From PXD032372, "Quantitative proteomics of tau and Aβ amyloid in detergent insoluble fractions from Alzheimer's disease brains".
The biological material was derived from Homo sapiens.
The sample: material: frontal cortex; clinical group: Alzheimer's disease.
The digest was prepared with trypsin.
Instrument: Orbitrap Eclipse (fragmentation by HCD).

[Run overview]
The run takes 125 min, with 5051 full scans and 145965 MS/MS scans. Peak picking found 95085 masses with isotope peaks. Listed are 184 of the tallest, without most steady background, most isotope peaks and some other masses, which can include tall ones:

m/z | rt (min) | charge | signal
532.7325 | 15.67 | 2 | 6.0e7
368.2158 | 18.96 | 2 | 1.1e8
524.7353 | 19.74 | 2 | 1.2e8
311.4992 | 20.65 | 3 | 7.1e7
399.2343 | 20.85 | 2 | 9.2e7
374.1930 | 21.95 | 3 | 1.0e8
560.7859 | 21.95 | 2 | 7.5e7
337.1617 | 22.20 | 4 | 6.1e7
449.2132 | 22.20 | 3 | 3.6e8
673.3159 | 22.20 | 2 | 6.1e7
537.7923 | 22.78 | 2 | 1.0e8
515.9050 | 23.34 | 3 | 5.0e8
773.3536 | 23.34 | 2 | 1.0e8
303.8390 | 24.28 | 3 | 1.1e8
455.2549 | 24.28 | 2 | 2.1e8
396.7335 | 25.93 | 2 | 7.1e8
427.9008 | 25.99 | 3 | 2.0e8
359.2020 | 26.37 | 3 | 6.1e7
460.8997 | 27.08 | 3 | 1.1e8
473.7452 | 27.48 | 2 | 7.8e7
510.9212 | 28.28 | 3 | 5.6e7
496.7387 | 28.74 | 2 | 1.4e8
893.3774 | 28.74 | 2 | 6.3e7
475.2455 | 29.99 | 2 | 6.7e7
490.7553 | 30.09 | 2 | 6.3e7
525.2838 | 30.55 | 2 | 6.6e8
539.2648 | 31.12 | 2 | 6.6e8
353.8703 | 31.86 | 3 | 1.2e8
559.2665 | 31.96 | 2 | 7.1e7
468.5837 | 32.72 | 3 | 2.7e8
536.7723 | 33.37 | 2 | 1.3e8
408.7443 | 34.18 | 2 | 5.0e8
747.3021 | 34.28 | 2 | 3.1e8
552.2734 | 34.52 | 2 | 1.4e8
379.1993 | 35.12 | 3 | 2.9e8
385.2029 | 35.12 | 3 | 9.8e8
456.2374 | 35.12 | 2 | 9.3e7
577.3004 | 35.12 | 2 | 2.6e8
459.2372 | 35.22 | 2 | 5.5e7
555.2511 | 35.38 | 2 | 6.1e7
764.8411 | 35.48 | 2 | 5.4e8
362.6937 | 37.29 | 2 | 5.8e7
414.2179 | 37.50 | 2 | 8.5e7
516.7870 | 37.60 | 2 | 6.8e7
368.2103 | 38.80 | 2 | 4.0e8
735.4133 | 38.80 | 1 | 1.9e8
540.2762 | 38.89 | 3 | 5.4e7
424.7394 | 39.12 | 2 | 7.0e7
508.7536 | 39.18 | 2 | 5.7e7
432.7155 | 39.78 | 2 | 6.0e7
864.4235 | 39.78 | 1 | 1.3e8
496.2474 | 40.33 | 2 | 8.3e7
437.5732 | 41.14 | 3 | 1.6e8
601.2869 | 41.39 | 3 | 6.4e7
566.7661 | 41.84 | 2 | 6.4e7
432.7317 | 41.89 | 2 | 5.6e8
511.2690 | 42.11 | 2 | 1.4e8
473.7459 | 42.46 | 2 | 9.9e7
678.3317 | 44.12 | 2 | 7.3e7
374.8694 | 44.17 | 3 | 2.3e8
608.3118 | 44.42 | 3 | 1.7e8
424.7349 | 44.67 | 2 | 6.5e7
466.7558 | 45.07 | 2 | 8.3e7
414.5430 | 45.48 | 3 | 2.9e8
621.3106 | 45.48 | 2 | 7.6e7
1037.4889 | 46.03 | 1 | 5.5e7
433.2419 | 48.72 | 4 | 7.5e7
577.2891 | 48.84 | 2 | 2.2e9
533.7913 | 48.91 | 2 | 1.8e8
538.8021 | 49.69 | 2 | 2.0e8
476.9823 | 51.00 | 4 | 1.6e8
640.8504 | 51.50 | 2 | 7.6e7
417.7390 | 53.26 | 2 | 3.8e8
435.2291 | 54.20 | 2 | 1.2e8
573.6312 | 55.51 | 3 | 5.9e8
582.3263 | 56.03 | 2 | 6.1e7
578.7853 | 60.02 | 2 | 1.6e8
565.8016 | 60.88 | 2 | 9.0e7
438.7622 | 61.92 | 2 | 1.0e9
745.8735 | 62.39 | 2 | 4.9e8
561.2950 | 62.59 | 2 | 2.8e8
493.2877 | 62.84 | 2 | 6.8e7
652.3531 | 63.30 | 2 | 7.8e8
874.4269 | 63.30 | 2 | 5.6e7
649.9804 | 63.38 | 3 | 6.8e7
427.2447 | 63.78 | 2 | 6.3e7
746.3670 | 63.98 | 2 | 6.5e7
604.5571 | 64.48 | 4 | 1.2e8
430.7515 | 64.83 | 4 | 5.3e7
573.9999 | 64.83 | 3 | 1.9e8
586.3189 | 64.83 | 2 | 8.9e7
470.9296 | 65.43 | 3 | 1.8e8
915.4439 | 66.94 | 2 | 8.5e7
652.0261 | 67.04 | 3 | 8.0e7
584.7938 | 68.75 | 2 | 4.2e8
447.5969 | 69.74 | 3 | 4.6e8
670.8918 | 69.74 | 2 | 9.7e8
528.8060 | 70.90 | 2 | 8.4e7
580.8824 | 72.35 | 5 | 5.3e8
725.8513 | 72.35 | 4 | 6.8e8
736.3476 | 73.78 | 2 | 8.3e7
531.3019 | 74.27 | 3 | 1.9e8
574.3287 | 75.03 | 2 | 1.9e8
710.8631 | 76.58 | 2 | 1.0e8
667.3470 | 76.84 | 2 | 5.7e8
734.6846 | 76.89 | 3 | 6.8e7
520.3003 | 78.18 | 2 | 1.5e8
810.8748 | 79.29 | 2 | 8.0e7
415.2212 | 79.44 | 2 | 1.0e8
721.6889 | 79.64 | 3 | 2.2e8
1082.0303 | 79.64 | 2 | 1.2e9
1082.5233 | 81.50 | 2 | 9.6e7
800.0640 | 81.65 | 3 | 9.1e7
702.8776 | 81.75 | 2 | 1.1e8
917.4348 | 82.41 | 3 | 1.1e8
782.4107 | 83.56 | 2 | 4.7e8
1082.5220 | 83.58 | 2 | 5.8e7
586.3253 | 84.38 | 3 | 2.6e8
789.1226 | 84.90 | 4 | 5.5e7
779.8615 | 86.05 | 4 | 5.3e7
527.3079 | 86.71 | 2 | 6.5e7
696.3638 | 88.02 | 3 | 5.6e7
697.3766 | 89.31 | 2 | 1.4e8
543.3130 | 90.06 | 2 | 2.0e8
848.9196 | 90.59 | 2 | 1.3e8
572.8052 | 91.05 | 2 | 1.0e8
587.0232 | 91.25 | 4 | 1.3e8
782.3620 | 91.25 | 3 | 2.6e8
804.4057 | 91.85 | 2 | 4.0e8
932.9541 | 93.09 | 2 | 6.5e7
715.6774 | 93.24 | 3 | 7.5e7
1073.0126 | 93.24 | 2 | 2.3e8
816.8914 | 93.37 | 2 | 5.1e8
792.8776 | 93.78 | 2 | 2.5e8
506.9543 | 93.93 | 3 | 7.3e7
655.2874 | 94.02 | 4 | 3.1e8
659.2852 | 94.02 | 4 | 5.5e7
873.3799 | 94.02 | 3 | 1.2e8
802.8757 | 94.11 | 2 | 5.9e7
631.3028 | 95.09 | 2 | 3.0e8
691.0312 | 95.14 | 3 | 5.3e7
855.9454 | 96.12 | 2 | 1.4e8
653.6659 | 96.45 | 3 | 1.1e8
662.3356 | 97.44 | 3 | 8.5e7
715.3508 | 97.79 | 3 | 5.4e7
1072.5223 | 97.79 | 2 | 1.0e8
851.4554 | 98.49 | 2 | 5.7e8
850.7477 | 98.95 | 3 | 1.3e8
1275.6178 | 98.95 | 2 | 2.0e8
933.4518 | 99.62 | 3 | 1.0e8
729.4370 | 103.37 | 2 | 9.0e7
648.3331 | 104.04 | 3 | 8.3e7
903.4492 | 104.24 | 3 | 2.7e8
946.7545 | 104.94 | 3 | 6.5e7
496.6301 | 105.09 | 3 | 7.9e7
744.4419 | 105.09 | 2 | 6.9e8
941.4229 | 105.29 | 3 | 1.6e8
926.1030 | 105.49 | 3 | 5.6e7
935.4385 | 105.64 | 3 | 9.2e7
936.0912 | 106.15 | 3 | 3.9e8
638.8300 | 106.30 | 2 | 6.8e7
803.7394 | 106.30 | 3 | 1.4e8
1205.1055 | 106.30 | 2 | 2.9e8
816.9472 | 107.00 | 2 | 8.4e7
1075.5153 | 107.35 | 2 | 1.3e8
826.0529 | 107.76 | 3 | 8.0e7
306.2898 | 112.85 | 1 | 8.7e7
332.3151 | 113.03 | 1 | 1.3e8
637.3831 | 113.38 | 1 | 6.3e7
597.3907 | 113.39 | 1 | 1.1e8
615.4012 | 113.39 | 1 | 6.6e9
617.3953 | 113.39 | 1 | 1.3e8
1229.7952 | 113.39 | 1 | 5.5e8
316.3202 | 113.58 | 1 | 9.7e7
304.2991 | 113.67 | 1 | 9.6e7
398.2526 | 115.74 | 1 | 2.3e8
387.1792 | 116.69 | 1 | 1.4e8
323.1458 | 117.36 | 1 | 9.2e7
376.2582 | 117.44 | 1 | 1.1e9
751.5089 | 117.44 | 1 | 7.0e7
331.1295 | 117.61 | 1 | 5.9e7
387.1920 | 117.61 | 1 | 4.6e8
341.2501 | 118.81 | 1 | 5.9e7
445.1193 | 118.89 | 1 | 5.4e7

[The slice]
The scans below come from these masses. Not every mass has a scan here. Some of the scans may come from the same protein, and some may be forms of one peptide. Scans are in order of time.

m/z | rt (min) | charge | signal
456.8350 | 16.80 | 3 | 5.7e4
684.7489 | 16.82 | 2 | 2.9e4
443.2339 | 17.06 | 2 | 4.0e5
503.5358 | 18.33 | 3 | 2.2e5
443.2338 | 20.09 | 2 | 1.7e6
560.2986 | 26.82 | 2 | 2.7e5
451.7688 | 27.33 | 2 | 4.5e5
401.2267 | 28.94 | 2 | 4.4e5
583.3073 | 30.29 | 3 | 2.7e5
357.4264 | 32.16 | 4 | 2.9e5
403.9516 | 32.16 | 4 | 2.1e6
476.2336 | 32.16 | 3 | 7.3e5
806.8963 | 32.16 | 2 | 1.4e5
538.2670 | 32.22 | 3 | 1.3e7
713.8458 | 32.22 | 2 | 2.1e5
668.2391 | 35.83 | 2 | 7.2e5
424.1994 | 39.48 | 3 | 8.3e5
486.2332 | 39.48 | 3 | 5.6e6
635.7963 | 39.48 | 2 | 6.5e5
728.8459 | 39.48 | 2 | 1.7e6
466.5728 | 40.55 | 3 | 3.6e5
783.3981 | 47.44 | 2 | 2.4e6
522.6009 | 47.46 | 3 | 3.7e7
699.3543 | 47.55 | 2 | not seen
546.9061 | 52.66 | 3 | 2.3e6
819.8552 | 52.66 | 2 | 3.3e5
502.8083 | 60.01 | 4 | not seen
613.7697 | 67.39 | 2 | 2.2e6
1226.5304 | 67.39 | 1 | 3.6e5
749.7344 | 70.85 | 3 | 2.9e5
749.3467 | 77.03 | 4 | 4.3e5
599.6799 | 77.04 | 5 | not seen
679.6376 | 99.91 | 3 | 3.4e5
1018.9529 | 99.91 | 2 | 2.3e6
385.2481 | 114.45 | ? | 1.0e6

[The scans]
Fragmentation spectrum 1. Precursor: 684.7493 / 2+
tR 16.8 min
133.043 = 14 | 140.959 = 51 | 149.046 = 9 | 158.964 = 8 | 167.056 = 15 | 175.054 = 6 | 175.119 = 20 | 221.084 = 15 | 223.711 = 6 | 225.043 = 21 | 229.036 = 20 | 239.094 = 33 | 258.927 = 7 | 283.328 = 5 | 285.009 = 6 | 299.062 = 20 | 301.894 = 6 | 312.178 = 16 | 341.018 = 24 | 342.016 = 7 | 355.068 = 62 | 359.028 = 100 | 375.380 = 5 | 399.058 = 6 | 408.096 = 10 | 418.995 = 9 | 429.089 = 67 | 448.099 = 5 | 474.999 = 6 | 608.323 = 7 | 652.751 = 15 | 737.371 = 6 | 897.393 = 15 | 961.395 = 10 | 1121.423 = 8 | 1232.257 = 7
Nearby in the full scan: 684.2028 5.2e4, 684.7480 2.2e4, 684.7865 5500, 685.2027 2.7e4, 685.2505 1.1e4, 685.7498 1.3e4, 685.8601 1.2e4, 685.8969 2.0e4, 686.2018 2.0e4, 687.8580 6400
Putative peptide: C(cam)SC(cam)C(cam)EM(ox)NVHR [90%]
Protein: Protein kinase C gamma type (PRKCG, P05129)
Peak labels:
133.043 → a1
175.119 → y1
312.178 → y2
408.096 → b3
608.323 → y5-CH4SO
652.751 → precursor-CH4SO++
737.371 → y6-CH4SO
897.393 → y7-CH4SO
961.395 → y7
1121.423 → y8

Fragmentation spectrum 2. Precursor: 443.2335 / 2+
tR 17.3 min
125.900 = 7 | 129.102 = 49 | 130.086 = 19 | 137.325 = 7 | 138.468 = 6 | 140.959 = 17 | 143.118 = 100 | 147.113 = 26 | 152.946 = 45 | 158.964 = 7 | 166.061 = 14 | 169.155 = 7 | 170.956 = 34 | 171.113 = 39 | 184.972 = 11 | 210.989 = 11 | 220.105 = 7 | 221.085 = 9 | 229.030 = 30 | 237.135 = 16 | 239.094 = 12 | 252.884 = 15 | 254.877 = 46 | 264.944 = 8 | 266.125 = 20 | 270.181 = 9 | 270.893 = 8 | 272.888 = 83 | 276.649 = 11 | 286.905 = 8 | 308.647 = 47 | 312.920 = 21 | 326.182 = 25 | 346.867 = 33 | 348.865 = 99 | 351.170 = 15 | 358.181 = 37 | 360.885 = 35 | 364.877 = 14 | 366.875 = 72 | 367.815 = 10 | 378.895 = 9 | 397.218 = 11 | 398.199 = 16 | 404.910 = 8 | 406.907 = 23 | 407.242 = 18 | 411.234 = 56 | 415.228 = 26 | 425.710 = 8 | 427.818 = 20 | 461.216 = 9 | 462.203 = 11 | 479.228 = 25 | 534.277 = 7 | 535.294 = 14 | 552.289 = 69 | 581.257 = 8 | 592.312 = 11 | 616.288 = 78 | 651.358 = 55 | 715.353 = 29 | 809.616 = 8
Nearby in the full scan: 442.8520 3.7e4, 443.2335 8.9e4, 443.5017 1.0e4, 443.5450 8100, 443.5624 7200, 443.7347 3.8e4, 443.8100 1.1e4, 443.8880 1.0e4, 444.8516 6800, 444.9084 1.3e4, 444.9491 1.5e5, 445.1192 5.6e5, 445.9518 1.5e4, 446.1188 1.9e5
Putative peptide: GLVHQGM(ox)K [99%]
Protein: Protein kinase C gamma type (PRKCG, P05129)
Peak labels:
129.102 → y1-H2O
130.086 → y1-NH3
143.118 → a2
147.113 → y1
171.113 → b2
270.181 → b3
276.649 → y5-CH4SO++
308.647 → y5++
326.182 → y6-CH4SO++
351.170 → y3
358.181 → y6++
407.242 → b4
411.234 → precursor-CH4SO++
415.228 → y4-CH4SO
461.216 → y4-H2O
462.203 → y4-NH3
479.228 → y4
535.294 → b5
552.289 → y5-CH4SO
592.312 → b6
616.288 → y5
651.358 → y6-CH4SO
715.353 → y6

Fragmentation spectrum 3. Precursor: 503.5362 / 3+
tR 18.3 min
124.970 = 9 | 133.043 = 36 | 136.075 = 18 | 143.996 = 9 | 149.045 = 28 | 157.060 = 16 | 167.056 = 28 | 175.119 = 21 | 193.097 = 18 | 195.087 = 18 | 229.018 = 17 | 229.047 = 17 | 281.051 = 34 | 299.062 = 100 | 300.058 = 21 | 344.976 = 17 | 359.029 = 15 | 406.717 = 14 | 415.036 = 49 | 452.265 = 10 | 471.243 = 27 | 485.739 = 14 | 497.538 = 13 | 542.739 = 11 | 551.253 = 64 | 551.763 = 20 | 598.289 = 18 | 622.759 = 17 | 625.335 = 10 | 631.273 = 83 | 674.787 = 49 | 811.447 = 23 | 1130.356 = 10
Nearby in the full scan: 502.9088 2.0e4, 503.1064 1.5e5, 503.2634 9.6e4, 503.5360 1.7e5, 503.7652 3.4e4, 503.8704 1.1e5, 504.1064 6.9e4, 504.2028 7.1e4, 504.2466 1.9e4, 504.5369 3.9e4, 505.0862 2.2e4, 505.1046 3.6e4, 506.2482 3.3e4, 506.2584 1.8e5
Putative peptide: C(cam)SC(cam)C(cam)EMNVHRR [99%]
Protein: Protein kinase C gamma type (PRKCG, P05129)
Peak labels:
133.043 → a1
175.119 → y1
406.717 → y6++
471.243 → y7++
497.538 → precursor-H2O+++
542.739 → y8-NH3++
551.253 → y8++
622.759 → y9-NH3++
631.273 → y9++
674.787 → y10++

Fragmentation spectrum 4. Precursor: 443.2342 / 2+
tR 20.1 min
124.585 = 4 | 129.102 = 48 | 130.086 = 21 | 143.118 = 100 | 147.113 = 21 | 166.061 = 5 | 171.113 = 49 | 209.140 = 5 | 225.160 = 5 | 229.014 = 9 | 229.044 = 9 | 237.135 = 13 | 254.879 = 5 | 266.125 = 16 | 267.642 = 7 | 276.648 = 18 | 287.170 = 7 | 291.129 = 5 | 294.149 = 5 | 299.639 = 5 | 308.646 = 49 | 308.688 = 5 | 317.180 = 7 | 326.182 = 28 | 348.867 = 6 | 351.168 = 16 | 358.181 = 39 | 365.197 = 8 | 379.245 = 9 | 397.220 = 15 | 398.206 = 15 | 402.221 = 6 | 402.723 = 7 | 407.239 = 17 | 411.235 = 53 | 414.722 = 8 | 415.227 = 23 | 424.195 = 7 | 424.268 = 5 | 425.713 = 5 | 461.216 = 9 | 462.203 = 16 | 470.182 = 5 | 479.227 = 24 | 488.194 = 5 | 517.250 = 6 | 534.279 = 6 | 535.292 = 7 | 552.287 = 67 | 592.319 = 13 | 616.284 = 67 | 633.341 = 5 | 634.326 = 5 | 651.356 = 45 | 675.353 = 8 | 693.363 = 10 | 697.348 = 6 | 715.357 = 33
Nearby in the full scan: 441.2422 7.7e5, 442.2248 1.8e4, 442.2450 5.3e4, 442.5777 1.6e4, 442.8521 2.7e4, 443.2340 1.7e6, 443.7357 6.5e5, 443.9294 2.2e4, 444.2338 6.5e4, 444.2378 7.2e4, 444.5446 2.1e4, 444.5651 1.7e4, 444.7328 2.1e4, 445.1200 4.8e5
The same precursor as scan 2, but 3 min later. The peaks in common include scan 2's b6, y1, y3, y4, y5, y5++, y6 and y6++.
Putative peptide: GLVHQGM(ox)K [99%]
Protein: Protein kinase C gamma type (PRKCG, P05129)
Peak labels:
129.102 → y1-H2O
130.086 → y1-NH3
143.118 → a2
147.113 → y1
171.113 → b2
209.140 → VH-CO internal
237.135 → VH internal
266.125 → HQ internal
276.648 → y5-CH4SO++
287.170 → y3-CH4SO
294.149 → y2
308.646 → y5++
326.182 → y6-CH4SO++
351.168 → y3
358.181 → y6++
379.245 → a4
407.239 → b4
411.235 → precursor-CH4SO++
414.722 → y7++
415.227 → y4-CH4SO
461.216 → y4-H2O
462.203 → y4-NH3
470.182 → HQGM(ox) internal
479.227 → y4
535.292 → b5
552.287 → y5-CH4SO
592.319 → b6
616.284 → y5
651.356 → y6-CH4SO
675.353 → b7-CH4SO
715.357 → y6

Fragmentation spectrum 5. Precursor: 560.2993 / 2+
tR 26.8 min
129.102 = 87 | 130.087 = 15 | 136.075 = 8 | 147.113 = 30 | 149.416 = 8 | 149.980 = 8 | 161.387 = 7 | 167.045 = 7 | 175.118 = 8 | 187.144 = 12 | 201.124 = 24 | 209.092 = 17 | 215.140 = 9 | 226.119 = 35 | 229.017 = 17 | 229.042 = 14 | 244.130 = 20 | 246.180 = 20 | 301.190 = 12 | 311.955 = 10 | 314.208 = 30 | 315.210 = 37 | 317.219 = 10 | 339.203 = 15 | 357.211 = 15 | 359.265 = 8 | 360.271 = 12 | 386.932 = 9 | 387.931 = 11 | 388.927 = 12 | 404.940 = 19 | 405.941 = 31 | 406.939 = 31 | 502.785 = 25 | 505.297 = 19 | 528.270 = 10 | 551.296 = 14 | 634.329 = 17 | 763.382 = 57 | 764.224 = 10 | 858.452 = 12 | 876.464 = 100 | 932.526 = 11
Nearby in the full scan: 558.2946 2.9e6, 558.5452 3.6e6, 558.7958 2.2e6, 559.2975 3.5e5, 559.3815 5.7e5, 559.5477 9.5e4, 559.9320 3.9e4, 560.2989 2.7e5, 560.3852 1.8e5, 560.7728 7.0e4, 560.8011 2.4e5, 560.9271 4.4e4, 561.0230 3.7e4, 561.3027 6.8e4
Putative peptide: DKLEETSGLK [99%]
Protein: Receptor-type tyrosine-protein phosphatase N2 (PTPRN2, Q92932)
Peak labels:
129.102 → y1-H2O
130.087 → y1-NH3
147.113 → y1
226.119 → b2-H2O
244.130 → b2
317.219 → y3
339.203 → b3-H2O
357.211 → b3
502.785 → y9++
505.297 → y5
551.296 → precursor-H2O++
634.329 → y6
763.382 → y7
858.452 → y8-H2O
876.464 → y8

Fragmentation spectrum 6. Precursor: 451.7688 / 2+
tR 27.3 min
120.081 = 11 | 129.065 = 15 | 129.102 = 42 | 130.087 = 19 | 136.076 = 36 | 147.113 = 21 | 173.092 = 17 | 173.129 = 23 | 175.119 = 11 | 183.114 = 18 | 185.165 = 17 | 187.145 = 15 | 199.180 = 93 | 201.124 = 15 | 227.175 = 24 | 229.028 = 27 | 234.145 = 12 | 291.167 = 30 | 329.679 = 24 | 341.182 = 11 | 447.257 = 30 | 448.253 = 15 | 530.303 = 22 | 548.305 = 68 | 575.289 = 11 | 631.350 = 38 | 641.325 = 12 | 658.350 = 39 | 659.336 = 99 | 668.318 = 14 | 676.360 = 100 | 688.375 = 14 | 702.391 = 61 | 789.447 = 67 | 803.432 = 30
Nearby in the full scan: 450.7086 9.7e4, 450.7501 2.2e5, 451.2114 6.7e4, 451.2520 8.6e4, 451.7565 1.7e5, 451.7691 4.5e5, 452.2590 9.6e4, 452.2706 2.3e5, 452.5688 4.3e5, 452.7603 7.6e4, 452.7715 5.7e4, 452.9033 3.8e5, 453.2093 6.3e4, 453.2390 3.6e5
Putative peptide: ILQTGVGSK [99%]
Protein: Receptor-type tyrosine-protein phosphatase N2 (PTPRN2, Q92932)
Peak labels:
129.102 → y1-H2O
130.087 → y1-NH3
147.113 → y1
199.180 → a2
227.175 → b2
234.145 → y2
291.167 → y3
329.679 → y7-H2O++
447.257 → y5
548.305 → y6
658.350 → y7-H2O
659.336 → y7-NH3
676.360 → y7
789.447 → y8

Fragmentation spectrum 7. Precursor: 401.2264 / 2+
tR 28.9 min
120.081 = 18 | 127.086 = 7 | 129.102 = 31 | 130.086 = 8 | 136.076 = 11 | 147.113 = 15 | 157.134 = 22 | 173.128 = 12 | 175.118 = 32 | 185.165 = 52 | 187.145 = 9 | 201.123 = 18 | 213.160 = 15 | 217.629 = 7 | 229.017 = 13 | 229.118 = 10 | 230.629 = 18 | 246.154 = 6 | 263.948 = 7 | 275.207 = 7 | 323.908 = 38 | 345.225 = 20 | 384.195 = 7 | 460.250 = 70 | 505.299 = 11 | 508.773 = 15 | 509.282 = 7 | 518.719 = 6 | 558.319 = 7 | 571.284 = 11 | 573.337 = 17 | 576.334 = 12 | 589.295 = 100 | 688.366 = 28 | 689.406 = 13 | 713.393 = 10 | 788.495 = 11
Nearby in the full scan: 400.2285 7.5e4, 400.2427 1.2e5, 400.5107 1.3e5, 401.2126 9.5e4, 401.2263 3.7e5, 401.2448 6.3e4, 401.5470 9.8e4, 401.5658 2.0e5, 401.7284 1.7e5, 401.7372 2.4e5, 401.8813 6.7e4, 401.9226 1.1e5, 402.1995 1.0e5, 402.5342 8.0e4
Putative peptide: LVEDVAR [99%]
Protein: Receptor-type tyrosine-protein phosphatase N2 (PTPRN2, Q92932)
Peak labels:
175.118 → y1
185.165 → a2
201.123 → VE-CO internal
213.160 → b2
229.118 → VE internal
230.629 → y4++
246.154 → y2
345.225 → y3
460.250 → y4
571.284 → y5-H2O
589.295 → y5
688.366 → y6

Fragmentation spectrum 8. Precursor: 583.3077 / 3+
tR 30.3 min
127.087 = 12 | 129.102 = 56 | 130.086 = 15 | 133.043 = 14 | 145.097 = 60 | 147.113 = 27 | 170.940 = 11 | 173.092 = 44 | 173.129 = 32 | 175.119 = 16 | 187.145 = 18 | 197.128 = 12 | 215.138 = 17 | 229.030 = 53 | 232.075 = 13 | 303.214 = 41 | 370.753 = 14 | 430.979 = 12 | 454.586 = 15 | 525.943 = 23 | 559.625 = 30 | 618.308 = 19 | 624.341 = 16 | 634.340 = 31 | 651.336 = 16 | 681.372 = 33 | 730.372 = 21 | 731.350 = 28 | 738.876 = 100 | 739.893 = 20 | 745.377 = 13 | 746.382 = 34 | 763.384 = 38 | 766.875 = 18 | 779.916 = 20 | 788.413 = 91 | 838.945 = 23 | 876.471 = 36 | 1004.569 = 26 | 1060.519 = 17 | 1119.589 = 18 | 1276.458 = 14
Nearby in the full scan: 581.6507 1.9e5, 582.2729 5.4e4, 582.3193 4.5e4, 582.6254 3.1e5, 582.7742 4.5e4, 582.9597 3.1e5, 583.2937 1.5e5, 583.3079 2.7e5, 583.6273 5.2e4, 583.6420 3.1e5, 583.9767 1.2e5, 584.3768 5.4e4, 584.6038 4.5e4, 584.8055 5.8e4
Relative to scan 5, the neutral mass is about 628.32 Da heavier. Recurring here: that scan's y1, y6, y7 and y8.
Putative peptide: ATVDNKDKLEETSGLK [99%]
Protein: Receptor-type tyrosine-protein phosphatase N2 (PTPRN2, Q92932)
Peak labels:
129.102 → y1-H2O
130.086 → y1-NH3
145.097 → a2
147.113 → y1
173.092 → b2
525.943 → y14+++
559.625 → y15+++
624.341 → y11++
634.340 → y6
681.372 → y12++
730.372 → y13-NH3++
738.876 → y13++
745.377 → y7-H2O
763.384 → y7
779.916 → y14-NH3++
788.413 → y14++
838.945 → y15++
876.471 → y8
1004.569 → y9
1119.589 → y10

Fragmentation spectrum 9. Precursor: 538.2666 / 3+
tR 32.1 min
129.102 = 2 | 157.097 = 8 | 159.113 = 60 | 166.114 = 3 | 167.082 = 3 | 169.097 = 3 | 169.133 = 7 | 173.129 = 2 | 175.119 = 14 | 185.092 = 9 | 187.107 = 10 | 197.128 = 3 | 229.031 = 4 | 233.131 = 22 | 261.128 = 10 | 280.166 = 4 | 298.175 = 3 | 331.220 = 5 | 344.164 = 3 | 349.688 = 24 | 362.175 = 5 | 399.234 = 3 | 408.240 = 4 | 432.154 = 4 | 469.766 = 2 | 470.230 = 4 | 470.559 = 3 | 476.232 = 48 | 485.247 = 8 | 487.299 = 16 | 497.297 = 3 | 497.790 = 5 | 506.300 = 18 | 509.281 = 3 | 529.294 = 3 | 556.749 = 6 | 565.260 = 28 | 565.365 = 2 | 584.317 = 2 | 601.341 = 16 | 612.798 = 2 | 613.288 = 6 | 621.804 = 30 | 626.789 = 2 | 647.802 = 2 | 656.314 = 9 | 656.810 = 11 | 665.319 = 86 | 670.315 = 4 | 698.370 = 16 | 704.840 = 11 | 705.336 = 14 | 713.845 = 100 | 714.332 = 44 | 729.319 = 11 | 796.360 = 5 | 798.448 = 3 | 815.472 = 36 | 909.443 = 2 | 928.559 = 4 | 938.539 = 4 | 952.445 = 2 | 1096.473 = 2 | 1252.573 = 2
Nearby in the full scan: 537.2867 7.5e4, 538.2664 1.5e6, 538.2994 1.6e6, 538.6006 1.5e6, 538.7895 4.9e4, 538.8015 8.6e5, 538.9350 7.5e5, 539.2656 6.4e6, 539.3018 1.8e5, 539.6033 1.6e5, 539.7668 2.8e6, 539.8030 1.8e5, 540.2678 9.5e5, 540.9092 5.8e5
Putative peptide: SVPSLC(cam)GVDHTERR [99%]
Protein: Protein kinase C gamma type (PRKCG, P05129)
Peak labels:
129.102 → GV-CO internal
157.097 → GV internal
159.113 → a2
166.114 → y2++
167.082 → PS-H2O internal
169.097 → b2-H2O
169.133 → VP-CO internal
175.119 → y1
185.092 → PS internal
187.107 → b2
197.128 → VP internal
280.166 → PSL-H2O internal
298.175 → PSL internal
331.220 → y2
349.688 → y5++
432.154 → C(cam)GVD internal
476.232 → y12+++
485.247 → y8++
556.749 → y9-NH3++
565.260 → y9++
612.798 → y10-H2O++
613.288 → y10-NH3++
621.804 → y10++
656.314 → y11-H2O++
656.810 → y11-NH3++
665.319 → y11++
698.370 → y5
704.840 → y12-H2O++
705.336 → y12-NH3++
713.845 → y12++
Likely co-fragmented peptide: M(ox)LTINPSKR [z=2] - b2 261.128, b3 362.175, y4 487.299, y5 601.341, y7 815.472, y8 928.559

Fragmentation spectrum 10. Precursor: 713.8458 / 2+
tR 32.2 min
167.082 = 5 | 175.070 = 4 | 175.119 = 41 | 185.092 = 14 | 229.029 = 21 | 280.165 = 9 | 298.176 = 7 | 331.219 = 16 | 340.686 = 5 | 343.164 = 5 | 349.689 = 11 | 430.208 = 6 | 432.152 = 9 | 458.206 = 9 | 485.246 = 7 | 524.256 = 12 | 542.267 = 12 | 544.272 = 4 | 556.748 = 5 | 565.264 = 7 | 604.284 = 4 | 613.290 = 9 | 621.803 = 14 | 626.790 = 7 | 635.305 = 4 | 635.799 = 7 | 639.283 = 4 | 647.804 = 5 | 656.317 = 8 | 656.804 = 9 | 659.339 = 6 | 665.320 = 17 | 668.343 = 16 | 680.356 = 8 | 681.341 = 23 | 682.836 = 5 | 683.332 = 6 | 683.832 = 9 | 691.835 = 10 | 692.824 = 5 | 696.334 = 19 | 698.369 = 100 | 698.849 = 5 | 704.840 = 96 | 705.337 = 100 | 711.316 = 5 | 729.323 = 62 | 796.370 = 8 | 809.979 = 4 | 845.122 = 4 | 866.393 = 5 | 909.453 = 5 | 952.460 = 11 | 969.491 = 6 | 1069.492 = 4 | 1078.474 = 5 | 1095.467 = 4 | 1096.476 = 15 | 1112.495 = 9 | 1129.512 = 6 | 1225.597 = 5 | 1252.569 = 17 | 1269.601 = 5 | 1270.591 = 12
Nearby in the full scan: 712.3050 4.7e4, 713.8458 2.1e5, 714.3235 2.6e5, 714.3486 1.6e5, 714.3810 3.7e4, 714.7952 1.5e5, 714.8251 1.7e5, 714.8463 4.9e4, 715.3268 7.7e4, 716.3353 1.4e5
Relative to scan 9, this peptide measures about 186.10 Da lighter. The two peak together, so the shorter may have broken off the longer in the ion source. The peaks in common include scan 9's y1, y2, y5, y8++, y9++, y10++ and y11++.
Putative peptide: PSLC(cam)GVDHTERR [99%]
Protein: Protein kinase C gamma type (PRKCG, P05129)
Peak labels:
167.082 → b2-H2O
175.119 → y1
185.092 → b2
280.165 → b3-H2O
298.176 → b3
331.219 → y2
432.152 → C(cam)GVD internal
458.206 → b4
485.246 → y8++
524.256 → HTER internal
556.748 → y9-NH3++
565.264 → y9++
613.290 → y10-NH3++
621.803 → y10++
626.790 → b11++
656.317 → y11-H2O++
656.804 → y11-NH3++
665.320 → y11++
680.356 → y5-H2O
681.341 → y5-NH3
698.369 → y5
704.840 → precursor-H2O++
705.337 → precursor-NH3++
711.316 → b7-H2O
729.323 → b7
796.370 → y6-NH3
952.460 → y8-NH3
969.491 → y8
1096.476 → b10
1112.495 → y9-NH3
1129.512 → y9
1252.569 → b11

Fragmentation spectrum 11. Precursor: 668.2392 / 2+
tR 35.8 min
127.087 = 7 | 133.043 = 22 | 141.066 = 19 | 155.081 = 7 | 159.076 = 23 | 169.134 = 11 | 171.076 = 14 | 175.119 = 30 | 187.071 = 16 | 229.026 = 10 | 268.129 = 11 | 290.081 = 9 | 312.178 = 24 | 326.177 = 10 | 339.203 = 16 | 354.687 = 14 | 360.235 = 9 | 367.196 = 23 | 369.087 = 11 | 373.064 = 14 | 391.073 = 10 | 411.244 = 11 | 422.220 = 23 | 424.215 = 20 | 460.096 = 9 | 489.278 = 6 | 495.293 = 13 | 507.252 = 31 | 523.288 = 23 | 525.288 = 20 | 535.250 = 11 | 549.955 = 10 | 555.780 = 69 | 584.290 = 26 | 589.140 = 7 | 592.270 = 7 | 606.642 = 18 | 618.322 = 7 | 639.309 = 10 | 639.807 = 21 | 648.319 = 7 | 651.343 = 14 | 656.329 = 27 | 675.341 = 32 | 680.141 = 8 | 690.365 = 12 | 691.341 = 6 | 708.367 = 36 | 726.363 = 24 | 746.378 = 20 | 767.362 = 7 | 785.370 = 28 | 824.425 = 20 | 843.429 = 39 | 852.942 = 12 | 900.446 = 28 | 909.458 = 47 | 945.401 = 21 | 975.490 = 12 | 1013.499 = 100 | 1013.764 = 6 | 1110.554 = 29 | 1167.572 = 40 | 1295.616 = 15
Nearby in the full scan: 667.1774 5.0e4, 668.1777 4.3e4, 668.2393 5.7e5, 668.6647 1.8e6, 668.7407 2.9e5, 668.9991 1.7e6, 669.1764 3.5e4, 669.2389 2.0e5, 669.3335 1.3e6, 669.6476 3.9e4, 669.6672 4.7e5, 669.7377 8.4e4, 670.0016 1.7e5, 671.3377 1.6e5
Putative peptide: C(pyrocam)SC(cam)C(cam)EMNVHR [75%]
Protein: Protein kinase C gamma type (PRKCG, P05129), if the peptide is right
Peak labels:
133.043 → immonium C(cam)
175.119 → y1
312.178 → y2
373.064 → b3-H2O
391.073 → b3
411.244 → y3
525.288 → y4
656.329 → y5
680.141 → b5
767.362 → y6-H2O
785.370 → y6
945.401 → y7

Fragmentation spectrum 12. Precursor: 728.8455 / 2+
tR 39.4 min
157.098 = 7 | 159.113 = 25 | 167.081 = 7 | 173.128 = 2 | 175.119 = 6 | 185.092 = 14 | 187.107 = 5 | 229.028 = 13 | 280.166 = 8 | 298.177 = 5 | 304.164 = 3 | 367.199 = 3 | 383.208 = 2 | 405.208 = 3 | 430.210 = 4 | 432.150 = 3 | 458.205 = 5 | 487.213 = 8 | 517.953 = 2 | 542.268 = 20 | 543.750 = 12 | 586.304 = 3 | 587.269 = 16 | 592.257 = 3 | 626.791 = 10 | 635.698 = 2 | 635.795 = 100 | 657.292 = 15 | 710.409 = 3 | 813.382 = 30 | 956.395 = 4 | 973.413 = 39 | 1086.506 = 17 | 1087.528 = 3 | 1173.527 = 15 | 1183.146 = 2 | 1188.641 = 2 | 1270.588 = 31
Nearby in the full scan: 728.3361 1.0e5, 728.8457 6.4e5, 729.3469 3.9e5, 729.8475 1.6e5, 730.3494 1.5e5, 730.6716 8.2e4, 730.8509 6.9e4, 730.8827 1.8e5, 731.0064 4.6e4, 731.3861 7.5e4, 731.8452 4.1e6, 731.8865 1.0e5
Against scan 9, this peptide measures about 156.10 Da lighter. Shared peaks include that scan's b2 and y1. Moved by the same mass, divided by the ion's charge: scan 9's y5 to 542.268 (y4 here), y9++ to 487.213 (y8++ here), y10++ to 543.750 (y9++ here), y11++ to 587.269 (y10++ here), y12++ to 635.795 (y11++ here).
Putative peptide: SVPSLC(cam)GVDHTER [99%]
Protein: Protein kinase C gamma type (PRKCG, P05129)
Peak labels:
157.098 → GV internal
159.113 → a2
167.081 → PS-H2O internal
175.119 → y1
185.092 → PS internal
187.107 → b2
280.166 → PSL-H2O internal
298.177 → PSL internal
304.164 → y2
405.208 → y3
430.210 → LC(cam)GV internal
458.205 → PSLC(cam) internal
487.213 → y8++
542.268 → y4
543.750 → y9++
587.269 → y10++
626.791 → y11-H2O++
635.795 → y11++
657.292 → y5
813.382 → y7
956.395 → y8-NH3
973.413 → y8
1086.506 → y9
1173.527 → y10
1270.588 → y11

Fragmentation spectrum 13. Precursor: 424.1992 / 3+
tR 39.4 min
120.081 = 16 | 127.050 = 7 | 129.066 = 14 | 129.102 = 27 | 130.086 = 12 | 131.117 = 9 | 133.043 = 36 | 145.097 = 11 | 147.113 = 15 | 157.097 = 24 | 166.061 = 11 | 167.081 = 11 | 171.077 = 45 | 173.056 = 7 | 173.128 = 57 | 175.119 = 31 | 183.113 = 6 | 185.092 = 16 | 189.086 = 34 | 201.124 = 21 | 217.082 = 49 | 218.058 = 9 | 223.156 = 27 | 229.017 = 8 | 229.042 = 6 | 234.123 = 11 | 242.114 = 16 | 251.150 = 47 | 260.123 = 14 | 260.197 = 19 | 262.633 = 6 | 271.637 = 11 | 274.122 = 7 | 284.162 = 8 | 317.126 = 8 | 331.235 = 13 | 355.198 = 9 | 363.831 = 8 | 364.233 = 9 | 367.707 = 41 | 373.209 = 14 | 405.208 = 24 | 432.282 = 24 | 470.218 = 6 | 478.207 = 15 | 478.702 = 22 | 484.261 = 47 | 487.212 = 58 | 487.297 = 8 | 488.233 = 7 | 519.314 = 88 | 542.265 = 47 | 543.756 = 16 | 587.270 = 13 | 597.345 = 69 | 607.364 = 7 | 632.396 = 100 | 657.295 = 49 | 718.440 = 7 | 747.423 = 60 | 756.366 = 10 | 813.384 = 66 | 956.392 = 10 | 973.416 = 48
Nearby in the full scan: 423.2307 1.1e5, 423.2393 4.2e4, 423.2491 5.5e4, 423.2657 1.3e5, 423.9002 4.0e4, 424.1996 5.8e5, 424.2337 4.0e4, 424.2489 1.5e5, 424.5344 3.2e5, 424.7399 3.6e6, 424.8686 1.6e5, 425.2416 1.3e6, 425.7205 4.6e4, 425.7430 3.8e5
Relative to scan 10, the neutral mass is about 156.10 Da lighter. Recurring here: that scan's b2 and y1. Shifted by that mass, divided by the ion's charge: that scan's y5 to 542.265 (y4 here), y8 to 813.384 (y7 here), y9 to 973.416 (y8 here), y9++ to 487.212 (y8++ here), y10++ to 543.756 (y9++ here).
Putative peptide: PSLC(cam)GVDHTER [99%]
Protein: Protein kinase C gamma type (PRKCG, P05129)
Peak labels:
133.043 → immonium C(cam)
157.097 → a2
167.081 → b2-H2O
175.119 → y1
185.092 → b2
262.633 → y4-H2O++
271.637 → y4++
317.126 → C(cam)GV internal
405.208 → y3
478.207 → y8-H2O++
478.702 → y8-NH3++
487.212 → y8++
542.265 → y4
543.756 → y9++
587.270 → y10++
657.295 → y5
756.366 → y6
813.384 → y7
956.392 → y8-NH3
973.416 → y8

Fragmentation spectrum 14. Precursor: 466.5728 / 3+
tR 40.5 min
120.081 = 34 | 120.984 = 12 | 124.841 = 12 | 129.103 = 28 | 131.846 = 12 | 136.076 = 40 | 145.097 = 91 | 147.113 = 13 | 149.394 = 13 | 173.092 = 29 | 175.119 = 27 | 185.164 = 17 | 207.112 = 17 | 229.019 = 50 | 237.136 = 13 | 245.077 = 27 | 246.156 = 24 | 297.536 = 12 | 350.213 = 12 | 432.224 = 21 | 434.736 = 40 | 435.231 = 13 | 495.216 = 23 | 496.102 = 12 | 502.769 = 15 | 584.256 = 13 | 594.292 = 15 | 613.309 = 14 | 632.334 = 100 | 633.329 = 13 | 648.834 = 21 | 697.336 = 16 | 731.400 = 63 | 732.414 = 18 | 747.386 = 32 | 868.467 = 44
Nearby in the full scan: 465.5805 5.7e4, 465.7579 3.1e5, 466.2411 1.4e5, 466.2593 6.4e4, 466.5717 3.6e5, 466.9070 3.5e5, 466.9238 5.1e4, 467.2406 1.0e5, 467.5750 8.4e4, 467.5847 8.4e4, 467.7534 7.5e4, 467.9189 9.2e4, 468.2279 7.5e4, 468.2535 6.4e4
Putative peptide: TADEIHVTVGEAR [99%]
Protein: Protein kinase C gamma type (PRKCG, P05129)
Peak labels:
145.097 → a2
173.092 → b2
175.119 → y1
237.136 → HV internal
245.077 → DE internal
246.156 → y2
432.224 → y4
434.736 → y8++
495.216 → DEIH internal
613.309 → y11++
632.334 → y6
648.834 → y12++
731.400 → y7
868.467 → y8

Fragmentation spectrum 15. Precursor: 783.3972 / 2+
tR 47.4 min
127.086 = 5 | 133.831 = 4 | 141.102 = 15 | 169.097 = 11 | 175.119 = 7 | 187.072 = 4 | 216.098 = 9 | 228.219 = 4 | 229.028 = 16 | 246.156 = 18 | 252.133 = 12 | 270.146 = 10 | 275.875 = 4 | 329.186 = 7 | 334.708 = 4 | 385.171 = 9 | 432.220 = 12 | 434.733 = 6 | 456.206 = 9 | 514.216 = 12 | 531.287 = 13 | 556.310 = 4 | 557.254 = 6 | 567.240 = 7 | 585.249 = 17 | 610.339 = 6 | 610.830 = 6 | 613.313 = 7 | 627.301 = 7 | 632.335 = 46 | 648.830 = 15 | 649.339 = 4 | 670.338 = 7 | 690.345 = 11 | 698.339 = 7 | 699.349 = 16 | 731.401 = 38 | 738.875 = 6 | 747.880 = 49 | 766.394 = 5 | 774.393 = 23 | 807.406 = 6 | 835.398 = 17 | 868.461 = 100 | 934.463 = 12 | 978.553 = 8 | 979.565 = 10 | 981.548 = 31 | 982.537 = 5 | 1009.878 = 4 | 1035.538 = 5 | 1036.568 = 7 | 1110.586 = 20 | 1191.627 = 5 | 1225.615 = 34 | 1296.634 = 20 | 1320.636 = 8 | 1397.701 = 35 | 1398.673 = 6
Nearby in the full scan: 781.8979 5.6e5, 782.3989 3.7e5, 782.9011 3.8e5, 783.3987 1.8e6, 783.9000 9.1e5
Against scan 14, this peptide measures about 168.08 Da heavier. The peaks in common include that scan's y2, y4, y6, y7, y8, y8++, y11++ and y12++.
Putative peptide: APTADEIHVTVGEAR [99%]
Protein: Protein kinase C gamma type (PRKCG, P05129)
Peak labels:
141.102 → a2
169.097 → b2
175.119 → y1
187.072 → AD internal
246.156 → y2
252.133 → b3-H2O
270.146 → b3
385.171 → PTAD internal
432.220 → y4
434.733 → y8++
456.206 → b5
514.216 → PTADE internal
531.287 → y5
557.254 → a6
567.240 → b6-H2O
585.249 → b6
613.313 → y11++
627.301 → PTADEI internal
632.335 → y6
648.830 → y12++
670.338 → a7
690.345 → y13-H2O++
698.339 → b7
699.349 → y13++
731.401 → y7
738.875 → y14-H2O++
747.880 → y14++
774.393 → precursor-H2O++
835.398 → b8
868.461 → y8
934.463 → b9
981.548 → y9
1110.586 → y10
1225.615 → y11
1296.634 → y12
1320.636 → b13
1397.701 → y13

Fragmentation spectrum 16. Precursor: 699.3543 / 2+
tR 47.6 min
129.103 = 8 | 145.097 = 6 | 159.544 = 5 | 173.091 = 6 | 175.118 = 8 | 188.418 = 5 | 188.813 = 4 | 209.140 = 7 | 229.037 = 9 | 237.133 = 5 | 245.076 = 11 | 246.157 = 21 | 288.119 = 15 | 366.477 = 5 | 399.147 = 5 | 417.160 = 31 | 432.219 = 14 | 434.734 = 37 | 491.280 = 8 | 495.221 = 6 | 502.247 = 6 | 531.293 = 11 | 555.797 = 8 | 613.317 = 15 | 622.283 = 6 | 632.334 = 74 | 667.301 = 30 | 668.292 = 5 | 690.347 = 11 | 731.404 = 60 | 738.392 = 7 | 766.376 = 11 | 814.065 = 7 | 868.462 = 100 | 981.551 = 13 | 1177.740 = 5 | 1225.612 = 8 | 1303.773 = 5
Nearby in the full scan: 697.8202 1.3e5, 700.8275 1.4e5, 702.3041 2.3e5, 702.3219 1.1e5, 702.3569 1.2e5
Same neutral mass as scan 14, in a different charge state, but 7 min later. The peaks in common include that scan's y1, y2, y4, y6, y7, y8, y8++ and y11++.
Putative peptide: TADEIHVTVGEAR [99%]
Protein: Protein kinase C gamma type (PRKCG, P05129)
Peak labels:
145.097 → a2
173.091 → b2
175.118 → y1
209.140 → HV-CO internal
237.133 → HV internal
245.076 → DE internal
246.157 → y2
288.119 → b3
399.147 → b4-H2O
417.160 → b4
432.219 → y4
434.734 → y8++
491.280 → y9++
495.221 → DEIH internal
531.293 → y5
555.797 → y10++
613.317 → y11++
632.334 → y6
667.301 → b6
690.347 → precursor-H2O++
731.404 → y7
766.376 → b7
868.462 → y8
981.551 → y9
1225.612 → y11

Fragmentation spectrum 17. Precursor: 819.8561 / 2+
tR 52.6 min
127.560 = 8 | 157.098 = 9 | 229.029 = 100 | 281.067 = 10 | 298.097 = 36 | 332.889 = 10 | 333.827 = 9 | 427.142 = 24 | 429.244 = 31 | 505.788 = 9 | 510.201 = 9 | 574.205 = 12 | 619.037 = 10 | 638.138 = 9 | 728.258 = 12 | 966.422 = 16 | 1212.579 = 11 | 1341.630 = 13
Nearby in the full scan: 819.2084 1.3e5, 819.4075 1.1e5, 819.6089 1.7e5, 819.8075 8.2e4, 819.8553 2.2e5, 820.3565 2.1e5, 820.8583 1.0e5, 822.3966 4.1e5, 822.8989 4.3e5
Putative peptide: C(cam)HEFVTFEC(cam)PGAGK [90%]
Protein: Protein kinase C gamma type (PRKCG, P05129)
Peak labels:
298.097 → b2
427.142 → b3
429.244 → y5
574.205 → b4
966.422 → y9
1212.579 → y11
1341.630 → y12

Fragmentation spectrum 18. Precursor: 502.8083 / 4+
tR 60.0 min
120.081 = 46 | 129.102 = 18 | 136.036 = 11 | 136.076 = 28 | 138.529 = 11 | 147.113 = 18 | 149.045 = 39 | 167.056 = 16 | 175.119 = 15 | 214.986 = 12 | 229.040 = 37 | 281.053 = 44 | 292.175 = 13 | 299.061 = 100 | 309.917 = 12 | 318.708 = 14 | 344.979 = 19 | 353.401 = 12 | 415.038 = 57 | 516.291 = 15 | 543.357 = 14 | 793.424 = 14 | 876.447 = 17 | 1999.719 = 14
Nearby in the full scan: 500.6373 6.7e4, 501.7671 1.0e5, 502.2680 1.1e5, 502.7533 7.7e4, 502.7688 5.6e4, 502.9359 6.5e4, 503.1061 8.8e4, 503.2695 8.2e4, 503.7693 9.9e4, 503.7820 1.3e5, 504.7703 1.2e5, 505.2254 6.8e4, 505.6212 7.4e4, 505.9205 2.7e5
Putative peptide: no reliable match

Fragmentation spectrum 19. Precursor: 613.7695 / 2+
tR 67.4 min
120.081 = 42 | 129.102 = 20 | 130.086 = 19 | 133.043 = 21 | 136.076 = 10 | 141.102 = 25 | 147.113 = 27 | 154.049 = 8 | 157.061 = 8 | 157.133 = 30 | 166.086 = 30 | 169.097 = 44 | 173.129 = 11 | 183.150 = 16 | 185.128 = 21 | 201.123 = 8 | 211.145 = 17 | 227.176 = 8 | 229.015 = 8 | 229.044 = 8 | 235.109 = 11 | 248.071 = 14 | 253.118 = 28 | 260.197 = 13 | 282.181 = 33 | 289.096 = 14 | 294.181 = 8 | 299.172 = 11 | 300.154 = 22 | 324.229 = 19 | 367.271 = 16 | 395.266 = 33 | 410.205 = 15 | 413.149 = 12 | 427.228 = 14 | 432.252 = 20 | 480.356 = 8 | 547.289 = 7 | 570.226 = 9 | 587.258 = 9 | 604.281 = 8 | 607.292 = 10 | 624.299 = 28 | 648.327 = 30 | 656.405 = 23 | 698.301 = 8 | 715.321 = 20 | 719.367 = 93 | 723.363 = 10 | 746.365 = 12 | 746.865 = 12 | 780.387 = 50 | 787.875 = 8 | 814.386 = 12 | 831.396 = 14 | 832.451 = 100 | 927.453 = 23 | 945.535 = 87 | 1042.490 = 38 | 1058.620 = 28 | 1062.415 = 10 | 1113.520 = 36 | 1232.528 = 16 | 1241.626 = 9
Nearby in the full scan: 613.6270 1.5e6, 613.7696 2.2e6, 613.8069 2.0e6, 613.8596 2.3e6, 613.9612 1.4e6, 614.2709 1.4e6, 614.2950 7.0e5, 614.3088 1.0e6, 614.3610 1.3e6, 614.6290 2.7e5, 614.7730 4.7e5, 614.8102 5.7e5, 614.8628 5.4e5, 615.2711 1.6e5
Putative peptide: QGLQC(cam)QVC(cam)SF [99%]
Protein: Protein kinase C gamma type (PRKCG, P05129)
Peak labels:
120.081 → immonium F
133.043 → immonium C(cam)
166.086 → y1
235.109 → y2-H2O
253.118 → y2
299.172 → b3
410.205 → b4-NH3
413.149 → y3
427.228 → b4
570.226 → b5-NH3
587.258 → b5
698.301 → b6-NH3
715.321 → b6
814.386 → b7

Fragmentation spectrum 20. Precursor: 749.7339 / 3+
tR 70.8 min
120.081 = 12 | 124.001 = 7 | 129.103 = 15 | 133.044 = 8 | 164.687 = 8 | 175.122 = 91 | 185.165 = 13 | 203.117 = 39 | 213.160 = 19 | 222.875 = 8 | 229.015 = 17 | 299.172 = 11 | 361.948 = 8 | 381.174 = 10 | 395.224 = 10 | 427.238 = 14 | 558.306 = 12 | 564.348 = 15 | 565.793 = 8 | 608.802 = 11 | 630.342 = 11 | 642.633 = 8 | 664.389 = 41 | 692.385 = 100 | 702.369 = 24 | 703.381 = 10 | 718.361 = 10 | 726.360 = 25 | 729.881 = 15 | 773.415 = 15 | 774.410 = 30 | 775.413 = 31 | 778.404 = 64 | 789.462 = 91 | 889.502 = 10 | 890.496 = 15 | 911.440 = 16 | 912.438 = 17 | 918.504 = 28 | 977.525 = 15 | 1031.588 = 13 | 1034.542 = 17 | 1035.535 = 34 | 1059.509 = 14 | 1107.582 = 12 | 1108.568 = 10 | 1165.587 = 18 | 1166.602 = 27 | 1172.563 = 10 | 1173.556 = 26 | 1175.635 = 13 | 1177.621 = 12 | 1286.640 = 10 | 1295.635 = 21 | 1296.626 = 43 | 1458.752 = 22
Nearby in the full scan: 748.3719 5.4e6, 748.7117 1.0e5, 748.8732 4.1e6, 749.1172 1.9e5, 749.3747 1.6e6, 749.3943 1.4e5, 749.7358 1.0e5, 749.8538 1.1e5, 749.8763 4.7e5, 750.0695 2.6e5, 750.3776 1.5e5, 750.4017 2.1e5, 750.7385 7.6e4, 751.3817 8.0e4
Putative peptide: AAQRPPAPPGEGSLEPQYLLR [99%]
Protein: Receptor-type tyrosine-protein phosphatase N2 (PTPRN2, Q92932)
Peak labels:
175.122 → y1
381.174 → PPGE internal
395.224 → b8++
427.238 → b4
564.348 → y4
608.802 → b13++
664.389 → a7
692.385 → b7
729.881 → b15++
778.404 → b16++
789.462 → y6
918.504 → y7
1031.588 → y8
1175.635 → y10
1458.752 → b15

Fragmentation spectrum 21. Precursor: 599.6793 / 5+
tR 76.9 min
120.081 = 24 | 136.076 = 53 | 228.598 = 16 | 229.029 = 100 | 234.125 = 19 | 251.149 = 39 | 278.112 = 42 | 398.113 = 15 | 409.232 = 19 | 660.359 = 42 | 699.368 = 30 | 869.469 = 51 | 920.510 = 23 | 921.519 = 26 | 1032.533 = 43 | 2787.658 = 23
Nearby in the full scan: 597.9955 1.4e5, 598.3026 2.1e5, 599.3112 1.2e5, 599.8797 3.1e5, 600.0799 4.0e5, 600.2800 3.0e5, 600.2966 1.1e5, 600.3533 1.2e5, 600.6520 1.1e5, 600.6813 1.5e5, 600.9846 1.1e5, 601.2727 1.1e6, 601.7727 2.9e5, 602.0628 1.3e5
Putative peptide: LHSYSSPTFC(cam)DHC(cam)GSLLYGLVHQGMK [60%]
Protein: Protein kinase C gamma type (PRKCG, P05129), if the peptide is right
Peak labels:
120.081 → immonium F
136.076 → immonium Y
251.149 → b2
699.368 → y6
869.469 → y8
1032.533 → y9

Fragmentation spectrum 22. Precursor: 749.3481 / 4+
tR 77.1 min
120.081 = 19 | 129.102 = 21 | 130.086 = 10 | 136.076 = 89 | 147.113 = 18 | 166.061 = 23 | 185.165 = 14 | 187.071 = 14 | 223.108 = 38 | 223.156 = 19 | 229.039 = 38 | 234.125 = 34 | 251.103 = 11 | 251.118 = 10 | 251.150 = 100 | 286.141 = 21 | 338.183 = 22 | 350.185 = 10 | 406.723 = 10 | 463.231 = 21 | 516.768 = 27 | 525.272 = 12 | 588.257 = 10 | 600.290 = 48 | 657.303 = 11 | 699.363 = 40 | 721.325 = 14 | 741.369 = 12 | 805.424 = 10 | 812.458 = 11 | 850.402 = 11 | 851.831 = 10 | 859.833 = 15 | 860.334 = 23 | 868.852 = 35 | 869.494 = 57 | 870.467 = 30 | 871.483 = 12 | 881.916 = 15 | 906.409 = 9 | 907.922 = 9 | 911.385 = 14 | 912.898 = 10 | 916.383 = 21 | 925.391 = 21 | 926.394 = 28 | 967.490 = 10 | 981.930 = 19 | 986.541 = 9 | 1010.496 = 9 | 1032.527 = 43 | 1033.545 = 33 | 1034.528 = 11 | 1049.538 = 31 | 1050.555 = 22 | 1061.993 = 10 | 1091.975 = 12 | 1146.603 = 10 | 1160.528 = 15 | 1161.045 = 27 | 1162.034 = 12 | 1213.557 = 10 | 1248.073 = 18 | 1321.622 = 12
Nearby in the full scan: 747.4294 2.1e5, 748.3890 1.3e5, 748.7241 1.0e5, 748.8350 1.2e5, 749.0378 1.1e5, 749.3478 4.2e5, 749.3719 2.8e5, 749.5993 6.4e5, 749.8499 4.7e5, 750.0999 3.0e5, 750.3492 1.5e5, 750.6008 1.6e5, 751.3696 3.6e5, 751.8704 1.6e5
Putative peptide: LHSYSSPTFC(cam)DHC(cam)GSLLYGLVHQGMK [99%]
Protein: Protein kinase C gamma type (PRKCG, P05129)
Peak labels:
120.081 → immonium F
129.102 → y1-H2O
130.086 → y1-NH3
136.076 → immonium Y
147.113 → y1
223.108 → SY-CO internal
223.156 → a2
251.103 → SY internal
251.150 → b2
286.141 → SPT internal
338.183 → b3
350.185 → y6++
406.723 → y7++
463.231 → y4
516.768 → y9++
600.290 → y5
657.303 → b6-H2O
699.363 → y6
812.458 → y7
859.833 → b15-H2O++
860.334 → b15-H2O++ 13C
868.852 → b15++
906.409 → b24+++
907.922 → y16++
916.383 → b16-H2O++
925.391 → b16++
981.930 → b17++
1032.527 → y9
1091.975 → b19++
1160.528 → y20++
1321.622 → b23-H2O++

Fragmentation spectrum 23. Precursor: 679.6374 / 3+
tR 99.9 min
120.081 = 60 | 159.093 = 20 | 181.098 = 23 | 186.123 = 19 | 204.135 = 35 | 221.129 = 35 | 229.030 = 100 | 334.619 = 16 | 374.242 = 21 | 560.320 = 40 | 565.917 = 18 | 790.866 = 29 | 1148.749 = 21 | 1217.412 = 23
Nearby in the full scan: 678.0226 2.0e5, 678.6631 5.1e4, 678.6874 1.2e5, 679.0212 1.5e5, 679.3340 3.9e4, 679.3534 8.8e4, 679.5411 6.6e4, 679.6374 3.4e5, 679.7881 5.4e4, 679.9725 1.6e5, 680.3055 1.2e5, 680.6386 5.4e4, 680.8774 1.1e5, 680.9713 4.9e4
Putative peptide: (pyro)-QPTFC(cam)SHC(cam)TDFIWGIGK [90%]
Protein: Protein kinase C gamma type (PRKCG, P05129)
Peak labels:
120.081 → immonium F
159.093 → immonium W
181.098 → a2
186.123 → y2-H2O
204.135 → y2
374.242 → y4
560.320 → y5
790.866 → y13++
1217.412 → b10

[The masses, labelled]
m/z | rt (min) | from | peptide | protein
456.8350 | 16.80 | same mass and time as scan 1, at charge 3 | C(cam)SC(cam)C(cam)EM(ox)NVHR | PRKCG
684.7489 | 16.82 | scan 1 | C(cam)SC(cam)C(cam)EM(ox)NVHR | PRKCG
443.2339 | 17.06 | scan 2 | GLVHQGM(ox)K | PRKCG
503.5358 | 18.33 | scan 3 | C(cam)SC(cam)C(cam)EMNVHRR | PRKCG
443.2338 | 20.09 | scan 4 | GLVHQGM(ox)K | PRKCG
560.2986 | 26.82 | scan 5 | DKLEETSGLK | PTPRN2
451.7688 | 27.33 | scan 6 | ILQTGVGSK | PTPRN2
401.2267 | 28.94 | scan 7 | LVEDVAR | PTPRN2
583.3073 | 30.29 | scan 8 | ATVDNKDKLEETSGLK | PTPRN2
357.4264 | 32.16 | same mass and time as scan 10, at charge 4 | PSLC(cam)GVDHTERR | PRKCG
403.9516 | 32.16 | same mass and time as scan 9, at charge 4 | SVPSLC(cam)GVDHTERR | PRKCG
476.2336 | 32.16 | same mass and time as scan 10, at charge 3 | PSLC(cam)GVDHTERR | PRKCG
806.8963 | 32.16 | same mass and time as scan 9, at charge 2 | SVPSLC(cam)GVDHTERR | PRKCG
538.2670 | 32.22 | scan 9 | SVPSLC(cam)GVDHTERR | PRKCG
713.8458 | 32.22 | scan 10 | PSLC(cam)GVDHTERR | PRKCG
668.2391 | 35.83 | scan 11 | C(pyrocam)SC(cam)C(cam)EMNVHR (uncertain) | PRKCG, if the peptide is right
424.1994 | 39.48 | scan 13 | PSLC(cam)GVDHTER | PRKCG
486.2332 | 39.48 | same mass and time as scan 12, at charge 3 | SVPSLC(cam)GVDHTER | PRKCG
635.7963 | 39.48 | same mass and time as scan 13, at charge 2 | PSLC(cam)GVDHTER | PRKCG
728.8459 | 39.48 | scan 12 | SVPSLC(cam)GVDHTER | PRKCG
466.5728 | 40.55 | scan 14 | TADEIHVTVGEAR | PRKCG
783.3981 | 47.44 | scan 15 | APTADEIHVTVGEAR | PRKCG
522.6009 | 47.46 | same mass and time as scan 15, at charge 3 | APTADEIHVTVGEAR | PRKCG
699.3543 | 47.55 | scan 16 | TADEIHVTVGEAR | PRKCG
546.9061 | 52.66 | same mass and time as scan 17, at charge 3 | C(cam)HEFVTFEC(cam)PGAGK | PRKCG
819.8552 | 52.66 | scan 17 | C(cam)HEFVTFEC(cam)PGAGK | PRKCG
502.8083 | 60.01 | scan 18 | no label | -
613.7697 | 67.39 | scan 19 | QGLQC(cam)QVC(cam)SF | PRKCG
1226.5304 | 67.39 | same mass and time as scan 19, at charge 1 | QGLQC(cam)QVC(cam)SF | PRKCG
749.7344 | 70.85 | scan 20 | AAQRPPAPPGEGSLEPQYLLR | PTPRN2
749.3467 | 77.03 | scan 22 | LHSYSSPTFC(cam)DHC(cam)GSLLYGLVHQGMK | PRKCG
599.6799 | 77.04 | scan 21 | LHSYSSPTFC(cam)DHC(cam)GSLLYGLVHQGMK (uncertain) | PRKCG, if the peptide is right
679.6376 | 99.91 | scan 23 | (pyro)-QPTFC(cam)SHC(cam)TDFIWGIGK | PRKCG
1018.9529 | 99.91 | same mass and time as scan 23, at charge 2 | (pyro)-QPTFC(cam)SHC(cam)TDFIWGIGK | PRKCG
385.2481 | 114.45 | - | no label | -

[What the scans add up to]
- Scans 1, 2, 3, 4, 9, 10, 12, 13, 14, 15, 16, 17, 19, 22 and 23: 13 peptides of Protein kinase C gamma type (PRKCG, P05129). These scans cover residues 45-71, 77-90, 105-141, 145-158 and 167-181 of its 697 residues. Scans 11 and 21 may belong here too.
- Scans 5, 6, 7, 8 and 20: 5 peptides of Receptor-type tyrosine-protein phosphatase N2 (PTPRN2, Q92932). These scans cover residues 250-270, 529-535 and 573-597 of its 1015 residues.